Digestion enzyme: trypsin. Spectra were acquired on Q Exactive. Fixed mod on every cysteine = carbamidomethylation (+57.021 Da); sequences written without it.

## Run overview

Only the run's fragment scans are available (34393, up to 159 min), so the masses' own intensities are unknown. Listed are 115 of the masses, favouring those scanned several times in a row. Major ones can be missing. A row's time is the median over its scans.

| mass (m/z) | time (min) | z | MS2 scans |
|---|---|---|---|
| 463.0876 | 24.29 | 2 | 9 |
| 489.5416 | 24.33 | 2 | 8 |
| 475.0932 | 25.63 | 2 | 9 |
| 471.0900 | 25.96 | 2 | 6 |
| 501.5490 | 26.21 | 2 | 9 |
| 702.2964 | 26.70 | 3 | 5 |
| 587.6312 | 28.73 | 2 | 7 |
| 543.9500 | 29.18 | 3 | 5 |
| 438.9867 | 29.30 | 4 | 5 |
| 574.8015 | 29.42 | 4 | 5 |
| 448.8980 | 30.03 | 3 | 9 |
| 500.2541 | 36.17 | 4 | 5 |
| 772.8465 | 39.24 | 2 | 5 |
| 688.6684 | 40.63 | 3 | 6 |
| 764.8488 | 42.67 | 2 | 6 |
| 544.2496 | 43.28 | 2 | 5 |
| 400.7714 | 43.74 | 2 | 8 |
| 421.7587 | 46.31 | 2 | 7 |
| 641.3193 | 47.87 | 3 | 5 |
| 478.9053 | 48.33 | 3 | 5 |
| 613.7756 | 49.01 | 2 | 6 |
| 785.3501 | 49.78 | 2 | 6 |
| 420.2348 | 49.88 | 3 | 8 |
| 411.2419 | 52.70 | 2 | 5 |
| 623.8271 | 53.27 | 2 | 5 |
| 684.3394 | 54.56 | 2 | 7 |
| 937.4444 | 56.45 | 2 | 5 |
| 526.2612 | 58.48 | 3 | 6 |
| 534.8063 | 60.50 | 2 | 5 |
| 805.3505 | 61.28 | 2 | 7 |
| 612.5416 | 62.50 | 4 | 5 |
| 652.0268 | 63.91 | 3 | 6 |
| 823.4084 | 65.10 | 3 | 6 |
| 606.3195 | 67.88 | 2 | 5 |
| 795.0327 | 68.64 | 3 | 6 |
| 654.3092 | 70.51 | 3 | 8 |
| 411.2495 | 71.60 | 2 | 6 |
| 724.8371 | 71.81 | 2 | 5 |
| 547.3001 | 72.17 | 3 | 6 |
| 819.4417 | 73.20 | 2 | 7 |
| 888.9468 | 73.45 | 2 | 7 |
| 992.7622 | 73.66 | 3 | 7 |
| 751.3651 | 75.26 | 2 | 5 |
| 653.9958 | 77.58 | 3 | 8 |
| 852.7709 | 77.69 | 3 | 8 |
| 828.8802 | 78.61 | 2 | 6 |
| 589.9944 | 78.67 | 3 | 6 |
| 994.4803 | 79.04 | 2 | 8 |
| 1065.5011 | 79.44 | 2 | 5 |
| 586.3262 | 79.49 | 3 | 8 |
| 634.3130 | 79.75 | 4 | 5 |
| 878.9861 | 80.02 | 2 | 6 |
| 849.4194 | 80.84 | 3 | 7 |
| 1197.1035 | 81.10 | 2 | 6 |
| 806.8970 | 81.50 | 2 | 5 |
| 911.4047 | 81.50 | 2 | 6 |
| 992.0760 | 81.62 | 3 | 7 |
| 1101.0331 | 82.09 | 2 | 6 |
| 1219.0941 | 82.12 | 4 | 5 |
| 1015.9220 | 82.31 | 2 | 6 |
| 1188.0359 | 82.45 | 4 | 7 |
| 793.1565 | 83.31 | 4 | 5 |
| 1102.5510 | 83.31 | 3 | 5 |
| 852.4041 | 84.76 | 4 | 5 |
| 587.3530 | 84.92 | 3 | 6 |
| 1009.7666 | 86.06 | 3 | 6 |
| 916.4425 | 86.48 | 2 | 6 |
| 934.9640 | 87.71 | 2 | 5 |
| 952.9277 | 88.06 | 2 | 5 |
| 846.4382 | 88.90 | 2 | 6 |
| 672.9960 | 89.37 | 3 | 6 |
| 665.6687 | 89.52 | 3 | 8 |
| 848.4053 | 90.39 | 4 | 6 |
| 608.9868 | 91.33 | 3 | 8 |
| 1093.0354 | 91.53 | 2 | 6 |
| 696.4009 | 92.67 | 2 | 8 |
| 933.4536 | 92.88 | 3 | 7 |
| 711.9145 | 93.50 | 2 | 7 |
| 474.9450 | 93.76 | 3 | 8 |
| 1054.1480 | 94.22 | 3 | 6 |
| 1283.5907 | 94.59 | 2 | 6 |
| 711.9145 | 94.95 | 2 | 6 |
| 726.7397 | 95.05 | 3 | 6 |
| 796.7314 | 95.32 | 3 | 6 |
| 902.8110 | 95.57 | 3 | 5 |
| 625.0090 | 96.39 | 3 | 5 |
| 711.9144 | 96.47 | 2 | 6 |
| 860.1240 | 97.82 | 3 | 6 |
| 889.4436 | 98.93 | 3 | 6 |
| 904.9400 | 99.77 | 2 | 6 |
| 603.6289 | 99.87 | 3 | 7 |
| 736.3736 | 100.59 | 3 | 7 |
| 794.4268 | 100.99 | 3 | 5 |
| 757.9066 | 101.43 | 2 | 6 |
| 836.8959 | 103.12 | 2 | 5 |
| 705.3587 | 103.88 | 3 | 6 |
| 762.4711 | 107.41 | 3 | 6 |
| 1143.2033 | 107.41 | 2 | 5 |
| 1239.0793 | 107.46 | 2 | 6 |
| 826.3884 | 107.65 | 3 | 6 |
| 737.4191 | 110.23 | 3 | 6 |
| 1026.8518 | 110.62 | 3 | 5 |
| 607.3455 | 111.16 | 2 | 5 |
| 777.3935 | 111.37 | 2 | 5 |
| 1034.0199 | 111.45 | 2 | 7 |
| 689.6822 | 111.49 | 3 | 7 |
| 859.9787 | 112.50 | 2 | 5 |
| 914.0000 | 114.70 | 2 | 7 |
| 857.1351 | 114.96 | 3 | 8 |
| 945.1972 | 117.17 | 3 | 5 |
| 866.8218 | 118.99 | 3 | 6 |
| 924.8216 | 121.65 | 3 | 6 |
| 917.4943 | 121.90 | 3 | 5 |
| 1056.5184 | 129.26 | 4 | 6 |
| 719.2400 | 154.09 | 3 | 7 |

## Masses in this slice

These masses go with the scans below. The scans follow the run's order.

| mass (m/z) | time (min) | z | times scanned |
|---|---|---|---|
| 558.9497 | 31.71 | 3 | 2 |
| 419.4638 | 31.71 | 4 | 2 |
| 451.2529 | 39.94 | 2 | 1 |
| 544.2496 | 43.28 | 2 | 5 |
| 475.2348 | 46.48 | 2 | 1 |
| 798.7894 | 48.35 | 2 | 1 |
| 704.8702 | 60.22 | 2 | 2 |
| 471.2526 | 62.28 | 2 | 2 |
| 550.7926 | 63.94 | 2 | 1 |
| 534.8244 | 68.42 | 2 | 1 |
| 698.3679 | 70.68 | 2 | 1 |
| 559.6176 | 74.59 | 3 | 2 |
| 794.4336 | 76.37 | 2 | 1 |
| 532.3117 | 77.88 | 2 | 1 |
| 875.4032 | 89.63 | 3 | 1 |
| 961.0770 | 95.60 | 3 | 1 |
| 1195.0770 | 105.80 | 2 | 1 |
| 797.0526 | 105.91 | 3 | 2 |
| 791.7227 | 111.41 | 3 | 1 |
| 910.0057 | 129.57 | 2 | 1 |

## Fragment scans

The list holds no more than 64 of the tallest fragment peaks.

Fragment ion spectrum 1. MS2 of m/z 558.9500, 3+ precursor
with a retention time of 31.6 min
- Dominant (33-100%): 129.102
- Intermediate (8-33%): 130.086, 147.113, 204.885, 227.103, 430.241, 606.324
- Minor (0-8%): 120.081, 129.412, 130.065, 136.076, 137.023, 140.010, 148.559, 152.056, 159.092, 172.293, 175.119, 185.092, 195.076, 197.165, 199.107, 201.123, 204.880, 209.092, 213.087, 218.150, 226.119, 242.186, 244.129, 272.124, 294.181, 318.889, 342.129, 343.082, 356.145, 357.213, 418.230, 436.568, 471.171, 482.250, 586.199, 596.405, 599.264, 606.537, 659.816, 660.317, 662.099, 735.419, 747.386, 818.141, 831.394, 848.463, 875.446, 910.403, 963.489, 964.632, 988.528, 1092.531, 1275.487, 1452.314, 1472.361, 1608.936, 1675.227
Peptide call: IKDPEEDGGKPNTFK - secure, 99%
Marked peaks: imm(F) at 120.081 | y(1)-H2O at 129.102 | y(1)-NH3 at 130.086 | y(1) at 147.113 | b(2) at 242.186 | y(2) at 294.181 | int(DPE) at 342.129 | int(PEE) at 356.145 | b(3) at 357.213 | int(DPEE) at 471.171 | y(9)^2 at 482.250 | y(5) at 606.324 | y(12)^2 at 659.816 | y(12)^2 M+1 at 660.317 | y(8) at 848.463 | y(9) at 963.489 | y(10) at 1092.531

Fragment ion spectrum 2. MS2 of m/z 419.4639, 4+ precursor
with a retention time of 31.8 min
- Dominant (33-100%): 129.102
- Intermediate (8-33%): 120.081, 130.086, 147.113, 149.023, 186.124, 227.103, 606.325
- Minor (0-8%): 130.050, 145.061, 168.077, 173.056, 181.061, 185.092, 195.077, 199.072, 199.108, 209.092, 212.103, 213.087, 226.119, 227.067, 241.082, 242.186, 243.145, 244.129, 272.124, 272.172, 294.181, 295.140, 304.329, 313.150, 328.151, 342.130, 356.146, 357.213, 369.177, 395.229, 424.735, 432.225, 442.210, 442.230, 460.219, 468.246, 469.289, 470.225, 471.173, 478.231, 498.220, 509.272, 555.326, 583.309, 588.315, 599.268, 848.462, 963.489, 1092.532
Same neutral mass as scan 1, at another charge and at about the same time. Shared peaks include scan 1's b(2), b(3), y(1), y(2), y(5), y(8), y(9) and y(10).
Peptide call: IKDPEEDGGKPNTFK - secure, 99%
Marked peaks: imm(F) at 120.081 | y(1)-H2O at 129.102 | y(1)-NH3 at 130.086 | y(1) at 147.113 | b(2) at 242.186 | int(GGK) at 243.145 | y(2) at 294.181 | int(PNT-H2O) at 295.140 | int(PNT) at 313.150 | int(DPE) at 342.130 | int(PEE) at 356.146 | b(3) at 357.213 | y(3) at 395.229 | y(8)^2 at 424.735 | int(PNTF) at 460.219 | int(KDPE) at 470.225 | int(DPEE) at 471.173 | y(4) at 509.272 | b(5) at 583.309 | y(5)-H2O at 588.315 | y(5) at 606.325 | y(8) at 848.462 | y(9) at 963.489 | y(10) at 1092.532

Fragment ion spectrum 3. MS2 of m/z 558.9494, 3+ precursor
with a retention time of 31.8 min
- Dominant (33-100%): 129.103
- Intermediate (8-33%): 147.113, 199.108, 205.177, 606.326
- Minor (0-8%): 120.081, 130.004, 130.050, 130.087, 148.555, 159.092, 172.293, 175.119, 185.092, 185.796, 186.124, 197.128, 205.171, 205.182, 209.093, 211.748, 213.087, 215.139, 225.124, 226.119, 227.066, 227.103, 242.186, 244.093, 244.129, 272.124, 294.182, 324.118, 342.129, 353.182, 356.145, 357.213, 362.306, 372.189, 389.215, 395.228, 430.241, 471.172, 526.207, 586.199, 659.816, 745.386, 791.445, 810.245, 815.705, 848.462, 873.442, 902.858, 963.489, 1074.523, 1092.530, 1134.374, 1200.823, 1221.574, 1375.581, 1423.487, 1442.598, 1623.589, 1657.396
The same neutral mass as scan 2, in a different charge state and at about the same time. Recurring here: that scan's b(3), y(1), y(2), y(3), y(5), y(8), y(9) and y(10).
Peptide call: IKDPEEDGGKPNTFK - secure, 99%
Marked peaks: imm(F) at 120.081 | y(1)-H2O at 129.103 | y(1)-NH3 at 130.087 | y(1) at 147.113 | b(2) at 242.186 | y(2) at 294.182 | int(DPE-H2O) at 324.118 | int(DPE) at 342.129 | int(PEE) at 356.145 | b(3) at 357.213 | y(3) at 395.228 | int(DPEE) at 471.172 | y(5) at 606.326 | y(12)^2 at 659.816 | y(7) at 791.445 | y(8) at 848.462 | y(9) at 963.489 | y(10)-H2O at 1074.523 | y(10) at 1092.530 | y(11) at 1221.574

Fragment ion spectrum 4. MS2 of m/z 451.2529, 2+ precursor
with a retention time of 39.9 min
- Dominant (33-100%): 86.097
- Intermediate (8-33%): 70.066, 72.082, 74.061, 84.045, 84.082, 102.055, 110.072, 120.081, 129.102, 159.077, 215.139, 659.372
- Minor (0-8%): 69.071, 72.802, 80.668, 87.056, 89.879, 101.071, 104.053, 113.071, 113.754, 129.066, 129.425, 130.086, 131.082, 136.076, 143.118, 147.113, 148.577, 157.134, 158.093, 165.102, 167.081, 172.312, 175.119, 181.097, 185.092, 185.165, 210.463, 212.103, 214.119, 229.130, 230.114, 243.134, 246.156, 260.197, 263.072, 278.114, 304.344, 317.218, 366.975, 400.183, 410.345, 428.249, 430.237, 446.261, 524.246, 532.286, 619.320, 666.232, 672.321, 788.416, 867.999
Peptide call: IENVEGLK - secure, 99%
Marked peaks: imm(V) at 72.082 | imm(E-H2O) at 84.045 | imm(K-NH3) at 84.082 | imm(L/I) at 86.097 | imm(N) at 87.056 | imm(E) at 102.055 | y(1)-H2O at 129.102 | y(1)-NH3 at 130.086 | y(1) at 147.113 | int(NV) at 214.119 | a(2) at 215.139 | b(2) at 243.134 | y(2) at 260.197 | y(3) at 317.218 | int(NVEG) at 400.183 | y(4)-H2O at 428.249 | y(4) at 446.261 | y(6) at 659.372 | y(7) at 788.416

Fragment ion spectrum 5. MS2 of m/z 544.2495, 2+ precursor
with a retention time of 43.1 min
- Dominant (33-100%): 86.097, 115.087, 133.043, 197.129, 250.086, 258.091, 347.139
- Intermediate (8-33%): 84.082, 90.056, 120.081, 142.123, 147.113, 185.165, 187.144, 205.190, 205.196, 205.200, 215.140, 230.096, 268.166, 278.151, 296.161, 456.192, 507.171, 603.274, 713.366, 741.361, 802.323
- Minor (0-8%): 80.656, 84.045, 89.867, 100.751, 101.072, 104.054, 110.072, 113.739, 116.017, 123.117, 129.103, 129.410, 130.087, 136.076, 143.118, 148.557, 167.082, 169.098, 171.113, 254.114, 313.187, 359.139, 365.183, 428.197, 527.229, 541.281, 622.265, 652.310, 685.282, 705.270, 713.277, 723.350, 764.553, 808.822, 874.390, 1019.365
Peptide call: ITAPPTCPCA - secure, 99%
Marked peaks: imm(L/I) at 86.097 | y(1) at 90.056 | imm(C(cam)) at 133.043 | int(AP) at 169.098 | a(2) at 187.144 | b(2)-H2O at 197.129 | b(2) at 215.140 | int(CP-CO) at 230.096 | y(2) at 250.086 | int(CP) at 258.091 | b(3)-H2O at 268.166 | int(PPT-H2O) at 278.151 | int(PPT) at 296.161 | y(3) at 347.139 | int(PTC) at 359.139 | int(PPTC) at 456.192 | y(4) at 507.171 | y(6) at 705.270 | int(PPTCPC) at 713.277 | a(7) at 713.366 | b(7)-H2O at 723.350 | b(7) at 741.361 | y(7) at 802.323

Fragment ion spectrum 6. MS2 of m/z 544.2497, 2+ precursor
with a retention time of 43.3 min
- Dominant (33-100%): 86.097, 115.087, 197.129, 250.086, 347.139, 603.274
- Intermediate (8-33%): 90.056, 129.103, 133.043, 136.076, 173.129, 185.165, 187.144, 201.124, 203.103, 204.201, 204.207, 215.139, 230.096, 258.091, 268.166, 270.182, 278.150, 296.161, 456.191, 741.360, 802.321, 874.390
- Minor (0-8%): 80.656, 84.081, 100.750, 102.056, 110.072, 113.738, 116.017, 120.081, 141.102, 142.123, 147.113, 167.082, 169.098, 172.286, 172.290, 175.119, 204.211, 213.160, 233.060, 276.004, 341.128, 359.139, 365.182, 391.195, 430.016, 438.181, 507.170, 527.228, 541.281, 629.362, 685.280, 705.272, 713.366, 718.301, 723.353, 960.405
Same precursor as scan 5 and at about the same time. Recurring here: scan 5's b(2), b(7), y(1), y(2), y(3), y(4), y(6) and y(7).
Peptide call: ITAPPTCPCA - secure, 99%
Marked peaks: imm(L/I) at 86.097 | y(1) at 90.056 | imm(C(cam)) at 133.043 | int(AP-CO) at 141.102 | int(AP) at 169.098 | a(2) at 187.144 | b(2)-H2O at 197.129 | b(2) at 215.139 | int(CP-CO) at 230.096 | y(2) at 250.086 | int(CP) at 258.091 | b(3)-H2O at 268.166 | int(PPT-H2O) at 278.150 | int(PPT) at 296.161 | int(PTC-H2O) at 341.128 | y(3) at 347.139 | int(PTC) at 359.139 | int(PPTC) at 456.191 | y(4) at 507.170 | y(6) at 705.272 | a(7) at 713.366 | b(7)-H2O at 723.353 | b(7) at 741.360 | y(7) at 802.321

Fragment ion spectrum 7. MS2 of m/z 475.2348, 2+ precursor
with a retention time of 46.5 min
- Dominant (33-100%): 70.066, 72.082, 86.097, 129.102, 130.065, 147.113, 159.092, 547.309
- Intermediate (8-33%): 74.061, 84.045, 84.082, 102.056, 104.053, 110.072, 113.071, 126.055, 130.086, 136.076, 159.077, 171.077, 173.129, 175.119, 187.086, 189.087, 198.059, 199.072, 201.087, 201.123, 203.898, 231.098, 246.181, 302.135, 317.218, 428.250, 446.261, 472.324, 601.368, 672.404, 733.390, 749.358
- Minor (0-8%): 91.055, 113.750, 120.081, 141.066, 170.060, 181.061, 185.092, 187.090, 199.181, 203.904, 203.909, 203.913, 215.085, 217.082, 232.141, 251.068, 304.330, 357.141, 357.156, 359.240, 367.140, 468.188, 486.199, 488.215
Peptide call: ESWTEAVK - secure, 99%
Marked peaks: imm(V) at 72.082 | imm(T) at 74.061 | imm(E-H2O) at 84.045 | imm(K-NH3) at 84.082 | a(1) at 102.056 | y(1)-H2O at 129.102 | y(1)-NH3 at 130.086 | y(1) at 147.113 | imm(W) at 159.092 | a(2) at 189.087 | b(2)-H2O at 199.072 | int(EA) at 201.087 | b(2) at 217.082 | int(TE) at 231.098 | y(2) at 246.181 | int(TEA) at 302.135 | y(3) at 317.218 | y(4)-H2O at 428.250 | y(4) at 446.261 | b(4)-H2O at 486.199 | int(WTEA) at 488.215 | y(5) at 547.309 | y(6) at 733.390

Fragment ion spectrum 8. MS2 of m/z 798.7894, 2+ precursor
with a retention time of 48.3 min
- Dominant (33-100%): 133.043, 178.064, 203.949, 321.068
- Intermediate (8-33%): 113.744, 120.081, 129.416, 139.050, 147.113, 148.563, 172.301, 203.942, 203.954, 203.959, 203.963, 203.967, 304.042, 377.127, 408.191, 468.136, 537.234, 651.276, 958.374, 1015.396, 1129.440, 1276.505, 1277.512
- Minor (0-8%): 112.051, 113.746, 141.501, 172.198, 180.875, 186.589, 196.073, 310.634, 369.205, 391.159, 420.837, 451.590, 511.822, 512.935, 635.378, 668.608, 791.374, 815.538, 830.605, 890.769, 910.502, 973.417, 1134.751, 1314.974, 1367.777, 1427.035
Peptide call: CCFNGCFNECTK - secure, 99%
Marked peaks: imm(F) at 120.081 | a(1) at 133.043 | y(1) at 147.113 | b(2) at 321.068 | int(FNE) at 391.159 | y(3) at 408.191 | b(3) at 468.136 | y(4) at 537.234 | y(5) at 651.276 | y(7) at 958.374 | y(8) at 1015.396 | y(9) at 1129.440 | y(10) at 1276.505 | y(10) M+1 at 1277.512

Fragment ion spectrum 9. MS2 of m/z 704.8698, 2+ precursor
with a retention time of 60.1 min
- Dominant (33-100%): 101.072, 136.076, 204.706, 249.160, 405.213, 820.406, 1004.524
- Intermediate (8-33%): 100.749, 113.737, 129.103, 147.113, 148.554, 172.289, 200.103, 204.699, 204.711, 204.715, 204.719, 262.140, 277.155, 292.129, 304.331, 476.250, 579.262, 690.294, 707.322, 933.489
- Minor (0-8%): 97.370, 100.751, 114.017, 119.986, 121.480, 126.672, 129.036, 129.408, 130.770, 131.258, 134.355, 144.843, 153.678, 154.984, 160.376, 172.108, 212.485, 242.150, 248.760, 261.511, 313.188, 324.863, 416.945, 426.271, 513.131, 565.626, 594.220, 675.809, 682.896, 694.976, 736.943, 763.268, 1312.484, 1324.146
Peptide call: LYQALLQSTEDK - secure, 99%
Marked peaks: imm(Q) at 101.072 | y(1)-H2O at 129.103 | imm(Y) at 136.076 | y(1) at 147.113 | int(QA-CO) at 172.108 | int(QA) at 200.103 | int(LQ) at 242.150 | a(2) at 249.160 | y(2) at 262.140 | b(2) at 277.155 | int(YQ) at 292.129 | int(QAL) at 313.188 | b(3) at 405.213 | int(QALL) at 426.271 | b(4) at 476.250 | y(5) at 579.262 | y(6)-NH3 at 690.294 | y(6) at 707.322 | y(7) at 820.406 | y(8) at 933.489 | y(9) at 1004.524

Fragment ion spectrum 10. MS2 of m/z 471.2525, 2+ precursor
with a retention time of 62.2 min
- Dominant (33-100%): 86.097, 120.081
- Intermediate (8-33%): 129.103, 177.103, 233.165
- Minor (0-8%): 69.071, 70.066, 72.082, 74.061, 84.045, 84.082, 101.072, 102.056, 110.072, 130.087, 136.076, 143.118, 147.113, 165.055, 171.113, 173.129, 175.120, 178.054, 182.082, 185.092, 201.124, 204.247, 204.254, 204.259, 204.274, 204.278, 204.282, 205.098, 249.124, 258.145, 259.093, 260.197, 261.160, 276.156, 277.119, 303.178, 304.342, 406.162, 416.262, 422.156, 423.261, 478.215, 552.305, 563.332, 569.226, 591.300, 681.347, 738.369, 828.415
Peptide call: IFEEYLK - secure, 99%
Marked peaks: imm(E-H2O) at 84.045 | imm(K-NH3) at 84.082 | imm(L/I) at 86.097 | imm(E) at 102.056 | imm(F) at 120.081 | y(1)-H2O at 129.103 | y(1)-NH3 at 130.087 | imm(Y) at 136.076 | y(1) at 147.113 | a(2) at 233.165 | int(FE-CO) at 249.124 | int(EE) at 259.093 | y(2) at 260.197 | b(2) at 261.160 | int(FE) at 277.119 | int(FEE) at 406.162 | int(EEY) at 422.156 | y(3) at 423.261 | y(4) at 552.305 | int(FEEY) at 569.226 | y(5) at 681.347 | y(6) at 828.415

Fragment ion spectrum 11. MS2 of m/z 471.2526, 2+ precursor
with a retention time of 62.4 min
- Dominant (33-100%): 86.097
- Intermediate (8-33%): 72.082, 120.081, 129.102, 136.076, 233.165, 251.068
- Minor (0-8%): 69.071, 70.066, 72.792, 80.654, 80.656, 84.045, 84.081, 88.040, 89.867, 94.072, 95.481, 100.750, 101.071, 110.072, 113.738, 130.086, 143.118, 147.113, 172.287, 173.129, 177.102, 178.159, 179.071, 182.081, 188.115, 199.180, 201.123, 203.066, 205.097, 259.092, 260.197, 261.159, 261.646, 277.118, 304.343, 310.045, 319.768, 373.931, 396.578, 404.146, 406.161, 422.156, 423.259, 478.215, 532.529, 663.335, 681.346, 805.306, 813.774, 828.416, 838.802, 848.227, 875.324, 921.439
Same precursor as scan 10 and at about the same time. Recurring here: that scan's b(2), y(1), y(2), y(3), y(5) and y(6).
Peptide call: IFEEYLK - probable, 95%
Marked peaks: imm(E-H2O) at 84.045 | imm(K-NH3) at 84.081 | imm(L/I) at 86.097 | imm(F) at 120.081 | y(1)-H2O at 129.102 | y(1)-NH3 at 130.086 | imm(Y) at 136.076 | y(1) at 147.113 | a(2) at 233.165 | int(EE) at 259.092 | y(2) at 260.197 | b(2) at 261.159 | int(FE) at 277.118 | int(EEY-H2O) at 404.146 | int(FEE) at 406.161 | int(EEY) at 422.156 | y(3) at 423.259 | y(5)-H2O at 663.335 | y(5) at 681.346 | y(6) at 828.416

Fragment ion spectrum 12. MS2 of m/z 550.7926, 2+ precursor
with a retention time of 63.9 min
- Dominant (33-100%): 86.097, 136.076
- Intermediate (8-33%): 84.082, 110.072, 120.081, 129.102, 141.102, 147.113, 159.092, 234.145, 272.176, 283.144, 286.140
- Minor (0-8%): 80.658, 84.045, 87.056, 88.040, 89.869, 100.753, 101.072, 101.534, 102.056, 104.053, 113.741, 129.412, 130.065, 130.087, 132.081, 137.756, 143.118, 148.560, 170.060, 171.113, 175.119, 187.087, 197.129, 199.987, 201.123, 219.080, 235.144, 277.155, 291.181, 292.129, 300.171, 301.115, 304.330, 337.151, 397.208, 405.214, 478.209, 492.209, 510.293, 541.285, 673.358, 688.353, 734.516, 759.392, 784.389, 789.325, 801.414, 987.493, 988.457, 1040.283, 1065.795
Peptide call: IWQYIYSK - secure, 99%
Marked peaks: imm(Q-NH3) at 84.045 | imm(K-NH3) at 84.082 | imm(L/I) at 86.097 | imm(Q) at 101.072 | y(1)-H2O at 129.102 | y(1)-NH3 at 130.087 | imm(Y) at 136.076 | y(1) at 147.113 | imm(W) at 159.092 | y(2) at 234.145 | a(2) at 272.176 | int(YI) at 277.155 | int(QY) at 292.129 | b(2) at 300.171 | y(3) at 397.208 | int(QYI) at 405.214 | int(WQY) at 478.209 | y(4) at 510.293 | y(5) at 673.358 | y(6)-NH3 at 784.389 | y(6) at 801.414 | y(7) at 987.493
Further peaks fit a co-eluting peptide: LGDIYVNDAFGTAHR (3+, m/z 550.27): b(2) at 171.113 | y(1) at 175.119 | b(3) at 286.140 | y(5) at 541.285 | y(6) at 688.353 | y(7) at 759.392 | y(9) at 988.457

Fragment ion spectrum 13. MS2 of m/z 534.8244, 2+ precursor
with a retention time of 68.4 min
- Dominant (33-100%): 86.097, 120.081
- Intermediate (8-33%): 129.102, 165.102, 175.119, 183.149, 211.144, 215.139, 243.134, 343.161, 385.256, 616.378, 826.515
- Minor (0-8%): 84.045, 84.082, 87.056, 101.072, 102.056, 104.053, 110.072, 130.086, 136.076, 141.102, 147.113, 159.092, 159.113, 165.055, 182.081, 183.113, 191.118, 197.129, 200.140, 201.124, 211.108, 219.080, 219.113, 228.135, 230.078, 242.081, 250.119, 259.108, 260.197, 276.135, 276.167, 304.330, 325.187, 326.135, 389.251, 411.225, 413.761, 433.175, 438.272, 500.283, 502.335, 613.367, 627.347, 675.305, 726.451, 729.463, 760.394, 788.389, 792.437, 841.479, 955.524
Peptide call: LEPINIITR - secure, 99%
Marked peaks: imm(E-H2O) at 84.045 | imm(L/I) at 86.097 | imm(N) at 87.056 | imm(E) at 102.056 | y(1) at 175.119 | int(PI-CO) at 183.149 | int(IN-CO) at 200.140 | int(PI) at 211.144 | a(2) at 215.139 | int(IN) at 228.135 | b(2) at 243.134 | y(2) at 276.167 | int(PIN) at 325.187 | y(3) at 389.251 | y(7)^2 at 413.761 | int(PINI) at 438.272 | y(4) at 502.335 | y(5) at 616.378 | y(6) at 729.463 | y(7) at 826.515

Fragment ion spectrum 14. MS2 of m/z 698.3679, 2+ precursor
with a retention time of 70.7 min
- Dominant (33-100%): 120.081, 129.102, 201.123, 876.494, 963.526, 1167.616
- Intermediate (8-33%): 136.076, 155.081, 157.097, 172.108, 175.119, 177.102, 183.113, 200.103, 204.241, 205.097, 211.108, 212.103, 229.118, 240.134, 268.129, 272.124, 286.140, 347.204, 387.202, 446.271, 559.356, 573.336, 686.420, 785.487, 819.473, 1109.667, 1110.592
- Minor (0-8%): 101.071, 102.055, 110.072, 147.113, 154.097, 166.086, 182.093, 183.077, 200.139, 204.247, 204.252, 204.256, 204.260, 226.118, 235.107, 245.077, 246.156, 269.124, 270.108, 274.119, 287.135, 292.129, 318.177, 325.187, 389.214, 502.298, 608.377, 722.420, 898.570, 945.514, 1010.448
Peptide call: EVGFSGPYLVTAR - secure, 99%
Marked peaks: a(1) at 102.055 | imm(F) at 120.081 | int(VG-CO) at 129.102 | imm(Y) at 136.076 | int(GP) at 155.081 | int(VG) at 157.097 | y(1) at 175.119 | int(GF-CO) at 177.102 | a(2) at 201.123 | int(GF) at 205.097 | b(2)-H2O at 211.108 | b(2) at 229.118 | int(FS) at 235.107 | y(2) at 246.156 | b(3)-H2O at 268.129 | int(GFS-H2O) at 274.119 | b(3) at 286.140 | int(GFS) at 292.129 | y(3) at 347.204 | y(4) at 446.271 | y(5) at 559.356 | y(6) at 722.420 | y(7) at 819.473 | y(8) at 876.494 | y(9)-H2O at 945.514 | y(9) at 963.526 | y(10) at 1110.592 | y(11) at 1167.616
Further peaks fit a co-eluting peptide: QASPNIVIALAGNK (2+, m/z 698.40): y(1) at 147.113 | b(2) at 200.103 | b(3) at 287.135 | y(3) at 318.177 | y(4) at 389.214 | y(5) at 502.298 | y(6) at 573.336 | y(7) at 686.420 | y(8) at 785.487 | y(9) at 898.570 | y(11) at 1109.667

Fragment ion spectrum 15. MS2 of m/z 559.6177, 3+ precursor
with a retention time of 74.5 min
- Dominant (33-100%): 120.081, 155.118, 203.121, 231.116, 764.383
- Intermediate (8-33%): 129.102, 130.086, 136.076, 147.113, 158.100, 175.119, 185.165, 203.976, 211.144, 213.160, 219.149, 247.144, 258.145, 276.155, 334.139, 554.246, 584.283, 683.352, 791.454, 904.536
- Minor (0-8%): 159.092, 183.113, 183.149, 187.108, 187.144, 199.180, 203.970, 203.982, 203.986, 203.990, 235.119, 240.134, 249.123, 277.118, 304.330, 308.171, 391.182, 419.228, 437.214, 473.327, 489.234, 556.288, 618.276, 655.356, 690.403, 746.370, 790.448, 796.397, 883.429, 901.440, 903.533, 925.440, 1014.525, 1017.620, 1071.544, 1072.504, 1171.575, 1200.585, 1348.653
Peptide call: VMVFEGLHPIYDEK - secure, 99%
Marked peaks: imm(F) at 120.081 | y(1)-H2O at 129.102 | y(1)-NH3 at 130.086 | imm(Y) at 136.076 | y(1) at 147.113 | int(PI-CO) at 183.149 | a(2) at 203.121 | int(PI) at 211.144 | int(VF-CO) at 219.149 | b(2) at 231.116 | int(HP) at 235.119 | int(VF) at 247.144 | int(FE-CO) at 249.123 | y(2)-H2O at 258.145 | y(2) at 276.155 | int(FE) at 277.118 | int(GLH) at 308.171 | int(FEG) at 334.139 | y(3) at 391.182 | int(EGLH) at 437.214 | int(PIYD) at 489.234 | y(4) at 554.246 | int(PIYDE) at 618.276 | y(6)-H2O at 746.370 | y(6) at 764.383 | y(7)-H2O at 883.429 | y(7) at 901.440 | y(8) at 1014.525 | y(9) at 1071.544 | y(10) at 1200.585

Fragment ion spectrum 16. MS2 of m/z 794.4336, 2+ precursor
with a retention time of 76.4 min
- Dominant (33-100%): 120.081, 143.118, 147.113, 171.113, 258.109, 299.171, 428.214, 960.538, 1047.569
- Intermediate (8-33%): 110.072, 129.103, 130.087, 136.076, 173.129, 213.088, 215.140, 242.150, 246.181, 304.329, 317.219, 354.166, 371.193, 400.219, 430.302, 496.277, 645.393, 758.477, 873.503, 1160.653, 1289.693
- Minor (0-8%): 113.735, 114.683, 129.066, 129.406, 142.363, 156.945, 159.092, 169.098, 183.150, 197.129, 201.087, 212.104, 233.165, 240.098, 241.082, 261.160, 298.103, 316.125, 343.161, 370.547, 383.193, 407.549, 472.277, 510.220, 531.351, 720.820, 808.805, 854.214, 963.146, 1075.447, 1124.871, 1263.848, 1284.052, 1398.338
Peptide call: GLQEISSDINTLAVK - secure, 99%
Marked peaks: y(1)-H2O at 129.103 | y(1)-NH3 at 130.087 | a(2) at 143.118 | y(1) at 147.113 | b(2) at 171.113 | int(TL-H2O) at 197.129 | int(TL) at 215.140 | int(QE-H2O) at 240.098 | int(LQ) at 242.150 | y(2) at 246.181 | int(QE) at 258.109 | b(3) at 299.171 | y(3) at 317.219 | int(DIN) at 343.161 | int(LQE) at 371.193 | a(4) at 400.219 | b(4) at 428.214 | y(4) at 430.302 | y(5) at 531.351 | y(6) at 645.393 | y(7) at 758.477 | y(8) at 873.503 | y(9) at 960.538 | y(10) at 1047.569 | y(11) at 1160.653 | y(12) at 1289.693

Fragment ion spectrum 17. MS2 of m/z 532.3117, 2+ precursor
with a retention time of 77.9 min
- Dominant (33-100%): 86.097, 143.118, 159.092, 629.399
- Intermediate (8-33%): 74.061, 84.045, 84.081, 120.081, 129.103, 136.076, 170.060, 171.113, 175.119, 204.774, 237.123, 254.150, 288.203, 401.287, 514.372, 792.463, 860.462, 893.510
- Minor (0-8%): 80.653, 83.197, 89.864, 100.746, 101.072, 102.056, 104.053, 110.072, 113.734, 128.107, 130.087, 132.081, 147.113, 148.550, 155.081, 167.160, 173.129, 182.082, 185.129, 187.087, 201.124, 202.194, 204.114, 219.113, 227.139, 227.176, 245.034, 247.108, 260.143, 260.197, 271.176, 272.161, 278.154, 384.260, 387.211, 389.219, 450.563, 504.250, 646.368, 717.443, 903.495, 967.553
Peptide call: GLTYDLLIR - secure, 99%
Marked peaks: imm(T) at 74.061 | imm(L/I) at 86.097 | imm(Y) at 136.076 | a(2) at 143.118 | b(2) at 171.113 | y(1) at 175.119 | int(LL) at 227.176 | b(3)-H2O at 254.150 | y(2)-NH3 at 271.176 | b(3) at 272.161 | y(2) at 288.203 | y(3)-NH3 at 384.260 | y(3) at 401.287 | y(4) at 514.372 | y(5) at 629.399 | y(6) at 792.463 | y(7) at 893.510

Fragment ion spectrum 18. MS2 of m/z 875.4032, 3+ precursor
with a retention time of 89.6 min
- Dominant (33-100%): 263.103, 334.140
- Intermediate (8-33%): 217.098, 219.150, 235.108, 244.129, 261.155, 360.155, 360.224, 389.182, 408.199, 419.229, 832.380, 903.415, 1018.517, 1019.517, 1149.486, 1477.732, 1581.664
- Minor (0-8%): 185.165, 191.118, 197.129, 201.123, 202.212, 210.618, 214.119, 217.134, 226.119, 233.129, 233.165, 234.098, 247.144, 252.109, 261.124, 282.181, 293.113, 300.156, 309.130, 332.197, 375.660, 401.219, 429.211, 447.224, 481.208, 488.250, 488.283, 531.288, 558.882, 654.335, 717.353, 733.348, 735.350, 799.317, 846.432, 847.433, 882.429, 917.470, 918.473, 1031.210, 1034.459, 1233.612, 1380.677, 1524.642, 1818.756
Peptide call: FDAIFVVGGHGPMFDMADNDQVNK - secure, 99%
Marked peaks: int(VN) at 214.119 | int(FV-CO) at 219.150 | a(2) at 235.108 | y(2)-NH3 at 244.129 | int(FV) at 247.144 | int(GGH) at 252.109 | y(2) at 261.155 | b(2) at 263.103 | int(DAI) at 300.156 | int(GGHG) at 309.130 | int(AIF) at 332.197 | b(3) at 334.140 | y(3) at 360.224 | a(4) at 419.229 | b(4)-H2O at 429.211 | b(4) at 447.224 | y(4) at 488.283 | y(6) at 717.353 | y(7) at 832.380 | y(8) at 903.415 | y(9) at 1034.459 | y(10) at 1149.486 | y(13) at 1524.642 | y(14) at 1581.664

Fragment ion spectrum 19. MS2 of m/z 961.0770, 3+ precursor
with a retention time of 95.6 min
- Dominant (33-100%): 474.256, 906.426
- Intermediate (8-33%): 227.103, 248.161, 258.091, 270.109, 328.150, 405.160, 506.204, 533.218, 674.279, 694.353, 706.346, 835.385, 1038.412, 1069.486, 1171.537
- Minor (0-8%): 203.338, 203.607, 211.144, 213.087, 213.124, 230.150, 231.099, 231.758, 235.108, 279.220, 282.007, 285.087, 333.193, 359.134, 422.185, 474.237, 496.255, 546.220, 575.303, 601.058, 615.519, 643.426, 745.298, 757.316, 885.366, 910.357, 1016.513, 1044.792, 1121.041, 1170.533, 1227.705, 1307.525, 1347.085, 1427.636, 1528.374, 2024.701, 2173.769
Peptide call: FGWDPCFQPDGFEQTYAEMTPETK - secure, 99%
Marked peaks: int(DP) at 213.087 | int(PE) at 227.103 | y(2)-H2O at 230.150 | int(ET) at 231.099 | int(YA) at 235.108 | y(2) at 248.161 | int(PC) at 258.091 | int(PDG) at 270.109 | int(TPE) at 328.150 | int(GWD) at 359.134 | int(PCF) at 405.160 | y(4) at 474.256 | b(4) at 506.204 | int(PCFQ) at 533.218 | int(PDGFE) at 546.220 | y(5) at 575.303 | int(PDGFEQ) at 674.279 | y(6) at 706.346 | int(PCFQPD) at 745.298 | y(7) at 835.385 | y(8) at 906.426 | b(7) at 910.357 | b(8) at 1038.412 | y(9) at 1069.486 | y(10) at 1170.533 | b(11) at 1307.525 | y(12) at 1427.636

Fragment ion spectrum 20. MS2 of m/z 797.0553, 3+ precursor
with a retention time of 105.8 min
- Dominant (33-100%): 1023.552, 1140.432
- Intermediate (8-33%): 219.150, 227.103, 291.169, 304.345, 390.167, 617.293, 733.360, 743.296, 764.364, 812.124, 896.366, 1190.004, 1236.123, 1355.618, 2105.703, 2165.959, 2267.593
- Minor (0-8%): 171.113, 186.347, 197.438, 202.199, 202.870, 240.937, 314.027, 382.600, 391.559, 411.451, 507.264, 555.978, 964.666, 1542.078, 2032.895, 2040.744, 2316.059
Peptide call: VFIM[Oxidation]DNCEDIIPEYLNFIK - uncertain, 60%
Marked peaks: a(2) at 219.150 | int(PEY) at 390.167 | b(4) at 507.264 | int(PEYLN) at 617.293 | int(PEYLNF) at 764.364 | b(7) at 896.366 | y(8) at 1023.552 | b(9) at 1140.432

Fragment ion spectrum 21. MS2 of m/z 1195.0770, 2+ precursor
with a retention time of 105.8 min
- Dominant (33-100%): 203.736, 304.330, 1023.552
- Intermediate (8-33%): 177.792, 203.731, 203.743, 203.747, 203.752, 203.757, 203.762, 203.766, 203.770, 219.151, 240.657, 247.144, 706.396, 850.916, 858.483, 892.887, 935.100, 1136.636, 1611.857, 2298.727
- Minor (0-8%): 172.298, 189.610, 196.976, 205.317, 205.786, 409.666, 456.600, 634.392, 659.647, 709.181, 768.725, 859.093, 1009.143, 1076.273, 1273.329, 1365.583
Peptide call: VFIM[Oxidation]DNCEDIIPEYLNFIK - uncertain, 60%
Marked peaks: a(2) at 219.151 | b(2) at 247.144 | y(5) at 634.392 | y(8) at 1023.552 | y(9) at 1136.636

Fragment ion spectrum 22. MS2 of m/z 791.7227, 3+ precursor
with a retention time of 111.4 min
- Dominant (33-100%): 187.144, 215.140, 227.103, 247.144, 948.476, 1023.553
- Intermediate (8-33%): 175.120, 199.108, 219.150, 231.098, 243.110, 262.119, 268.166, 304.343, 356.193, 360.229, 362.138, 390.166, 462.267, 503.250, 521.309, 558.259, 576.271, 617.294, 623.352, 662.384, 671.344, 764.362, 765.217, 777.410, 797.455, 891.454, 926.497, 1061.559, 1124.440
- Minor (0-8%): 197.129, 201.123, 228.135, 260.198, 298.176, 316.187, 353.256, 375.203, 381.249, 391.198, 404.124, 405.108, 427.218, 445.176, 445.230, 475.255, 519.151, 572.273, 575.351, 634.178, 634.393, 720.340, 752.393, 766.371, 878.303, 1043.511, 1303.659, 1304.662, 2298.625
Peptide call: VFIMDNCEDIIPEYLNFIK - secure, 99%
Marked peaks: a(2) at 219.150 | b(2) at 247.144 | y(2) at 260.198 | b(3) at 360.229 | int(LNF) at 375.203 | int(PEY) at 390.166 | int(YLN) at 391.198 | int(NCE) at 404.124 | int(CED) at 405.108 | int(IPEY) at 503.250 | int(DNCE) at 519.151 | y(4) at 521.309 | int(PEYLN) at 617.294 | y(5) at 634.393 | b(6) at 720.340 | int(PEYLNF) at 764.362 | y(6) at 797.455 | y(7) at 926.497 | y(8) at 1023.553 | b(9) at 1124.440
Further peaks fit a co-eluting peptide: TITEMLPGILNQLGNDSLSSLR (3+, m/z 791.42): y(1) at 175.120 | b(2) at 215.140 | b(3) at 316.187 | b(4) at 445.230 | y(4) at 462.267 | y(5) at 575.351 | b(5) at 576.271 | y(6) at 662.384 | y(7) at 777.410 | y(8) at 891.454 | y(9) at 948.476 | y(10) at 1061.559 | y(12) at 1303.659

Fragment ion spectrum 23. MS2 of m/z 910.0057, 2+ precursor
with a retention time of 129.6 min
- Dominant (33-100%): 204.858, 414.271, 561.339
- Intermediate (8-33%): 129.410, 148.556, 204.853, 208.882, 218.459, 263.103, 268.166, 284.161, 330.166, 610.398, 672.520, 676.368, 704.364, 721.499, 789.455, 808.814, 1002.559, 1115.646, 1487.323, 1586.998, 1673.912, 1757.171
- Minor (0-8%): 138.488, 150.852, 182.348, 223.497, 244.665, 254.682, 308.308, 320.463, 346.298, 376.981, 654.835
Peptide call: FDLTNLLNVLDFPGLK - probable, 90%
Marked peaks: b(2) at 263.103 | int(PGL) at 268.166 | int(DLT) at 330.166 | y(4) at 414.271 | y(5) at 561.339 | y(6) at 676.368 | b(6) at 704.364 | y(7) at 789.455 | y(9) at 1002.559 | y(10) at 1115.646

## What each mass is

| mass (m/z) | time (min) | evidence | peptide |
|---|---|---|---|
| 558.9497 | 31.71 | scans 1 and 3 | IKDPEEDGGKPNTFK |
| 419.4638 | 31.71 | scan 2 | IKDPEEDGGKPNTFK |
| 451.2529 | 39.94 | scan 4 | IENVEGLK |
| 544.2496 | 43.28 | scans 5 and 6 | ITAPPTCPCA |
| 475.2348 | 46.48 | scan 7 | ESWTEAVK |
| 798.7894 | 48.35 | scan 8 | CCFNGCFNECTK |
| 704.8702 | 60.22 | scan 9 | LYQALLQSTEDK |
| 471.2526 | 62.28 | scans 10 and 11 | IFEEYLK |
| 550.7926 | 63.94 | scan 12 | IWQYIYSK |
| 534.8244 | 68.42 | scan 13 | LEPINIITR |
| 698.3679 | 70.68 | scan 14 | EVGFSGPYLVTAR |
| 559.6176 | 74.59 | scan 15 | VMVFEGLHPIYDEK |
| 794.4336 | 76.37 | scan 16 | GLQEISSDINTLAVK |
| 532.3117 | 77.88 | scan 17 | GLTYDLLIR |
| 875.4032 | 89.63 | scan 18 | FDAIFVVGGHGPMFDMADNDQVNK |
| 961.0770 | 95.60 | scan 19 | FGWDPCFQPDGFEQTYAEMTPETK |
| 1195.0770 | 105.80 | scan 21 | VFIM[Oxidation]DNCEDIIPEYLNFIK (uncertain) |
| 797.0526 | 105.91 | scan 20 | VFIM[Oxidation]DNCEDIIPEYLNFIK (uncertain) |
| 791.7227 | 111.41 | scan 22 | VFIMDNCEDIIPEYLNFIK |
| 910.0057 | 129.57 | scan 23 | FDLTNLLNVLDFPGLK |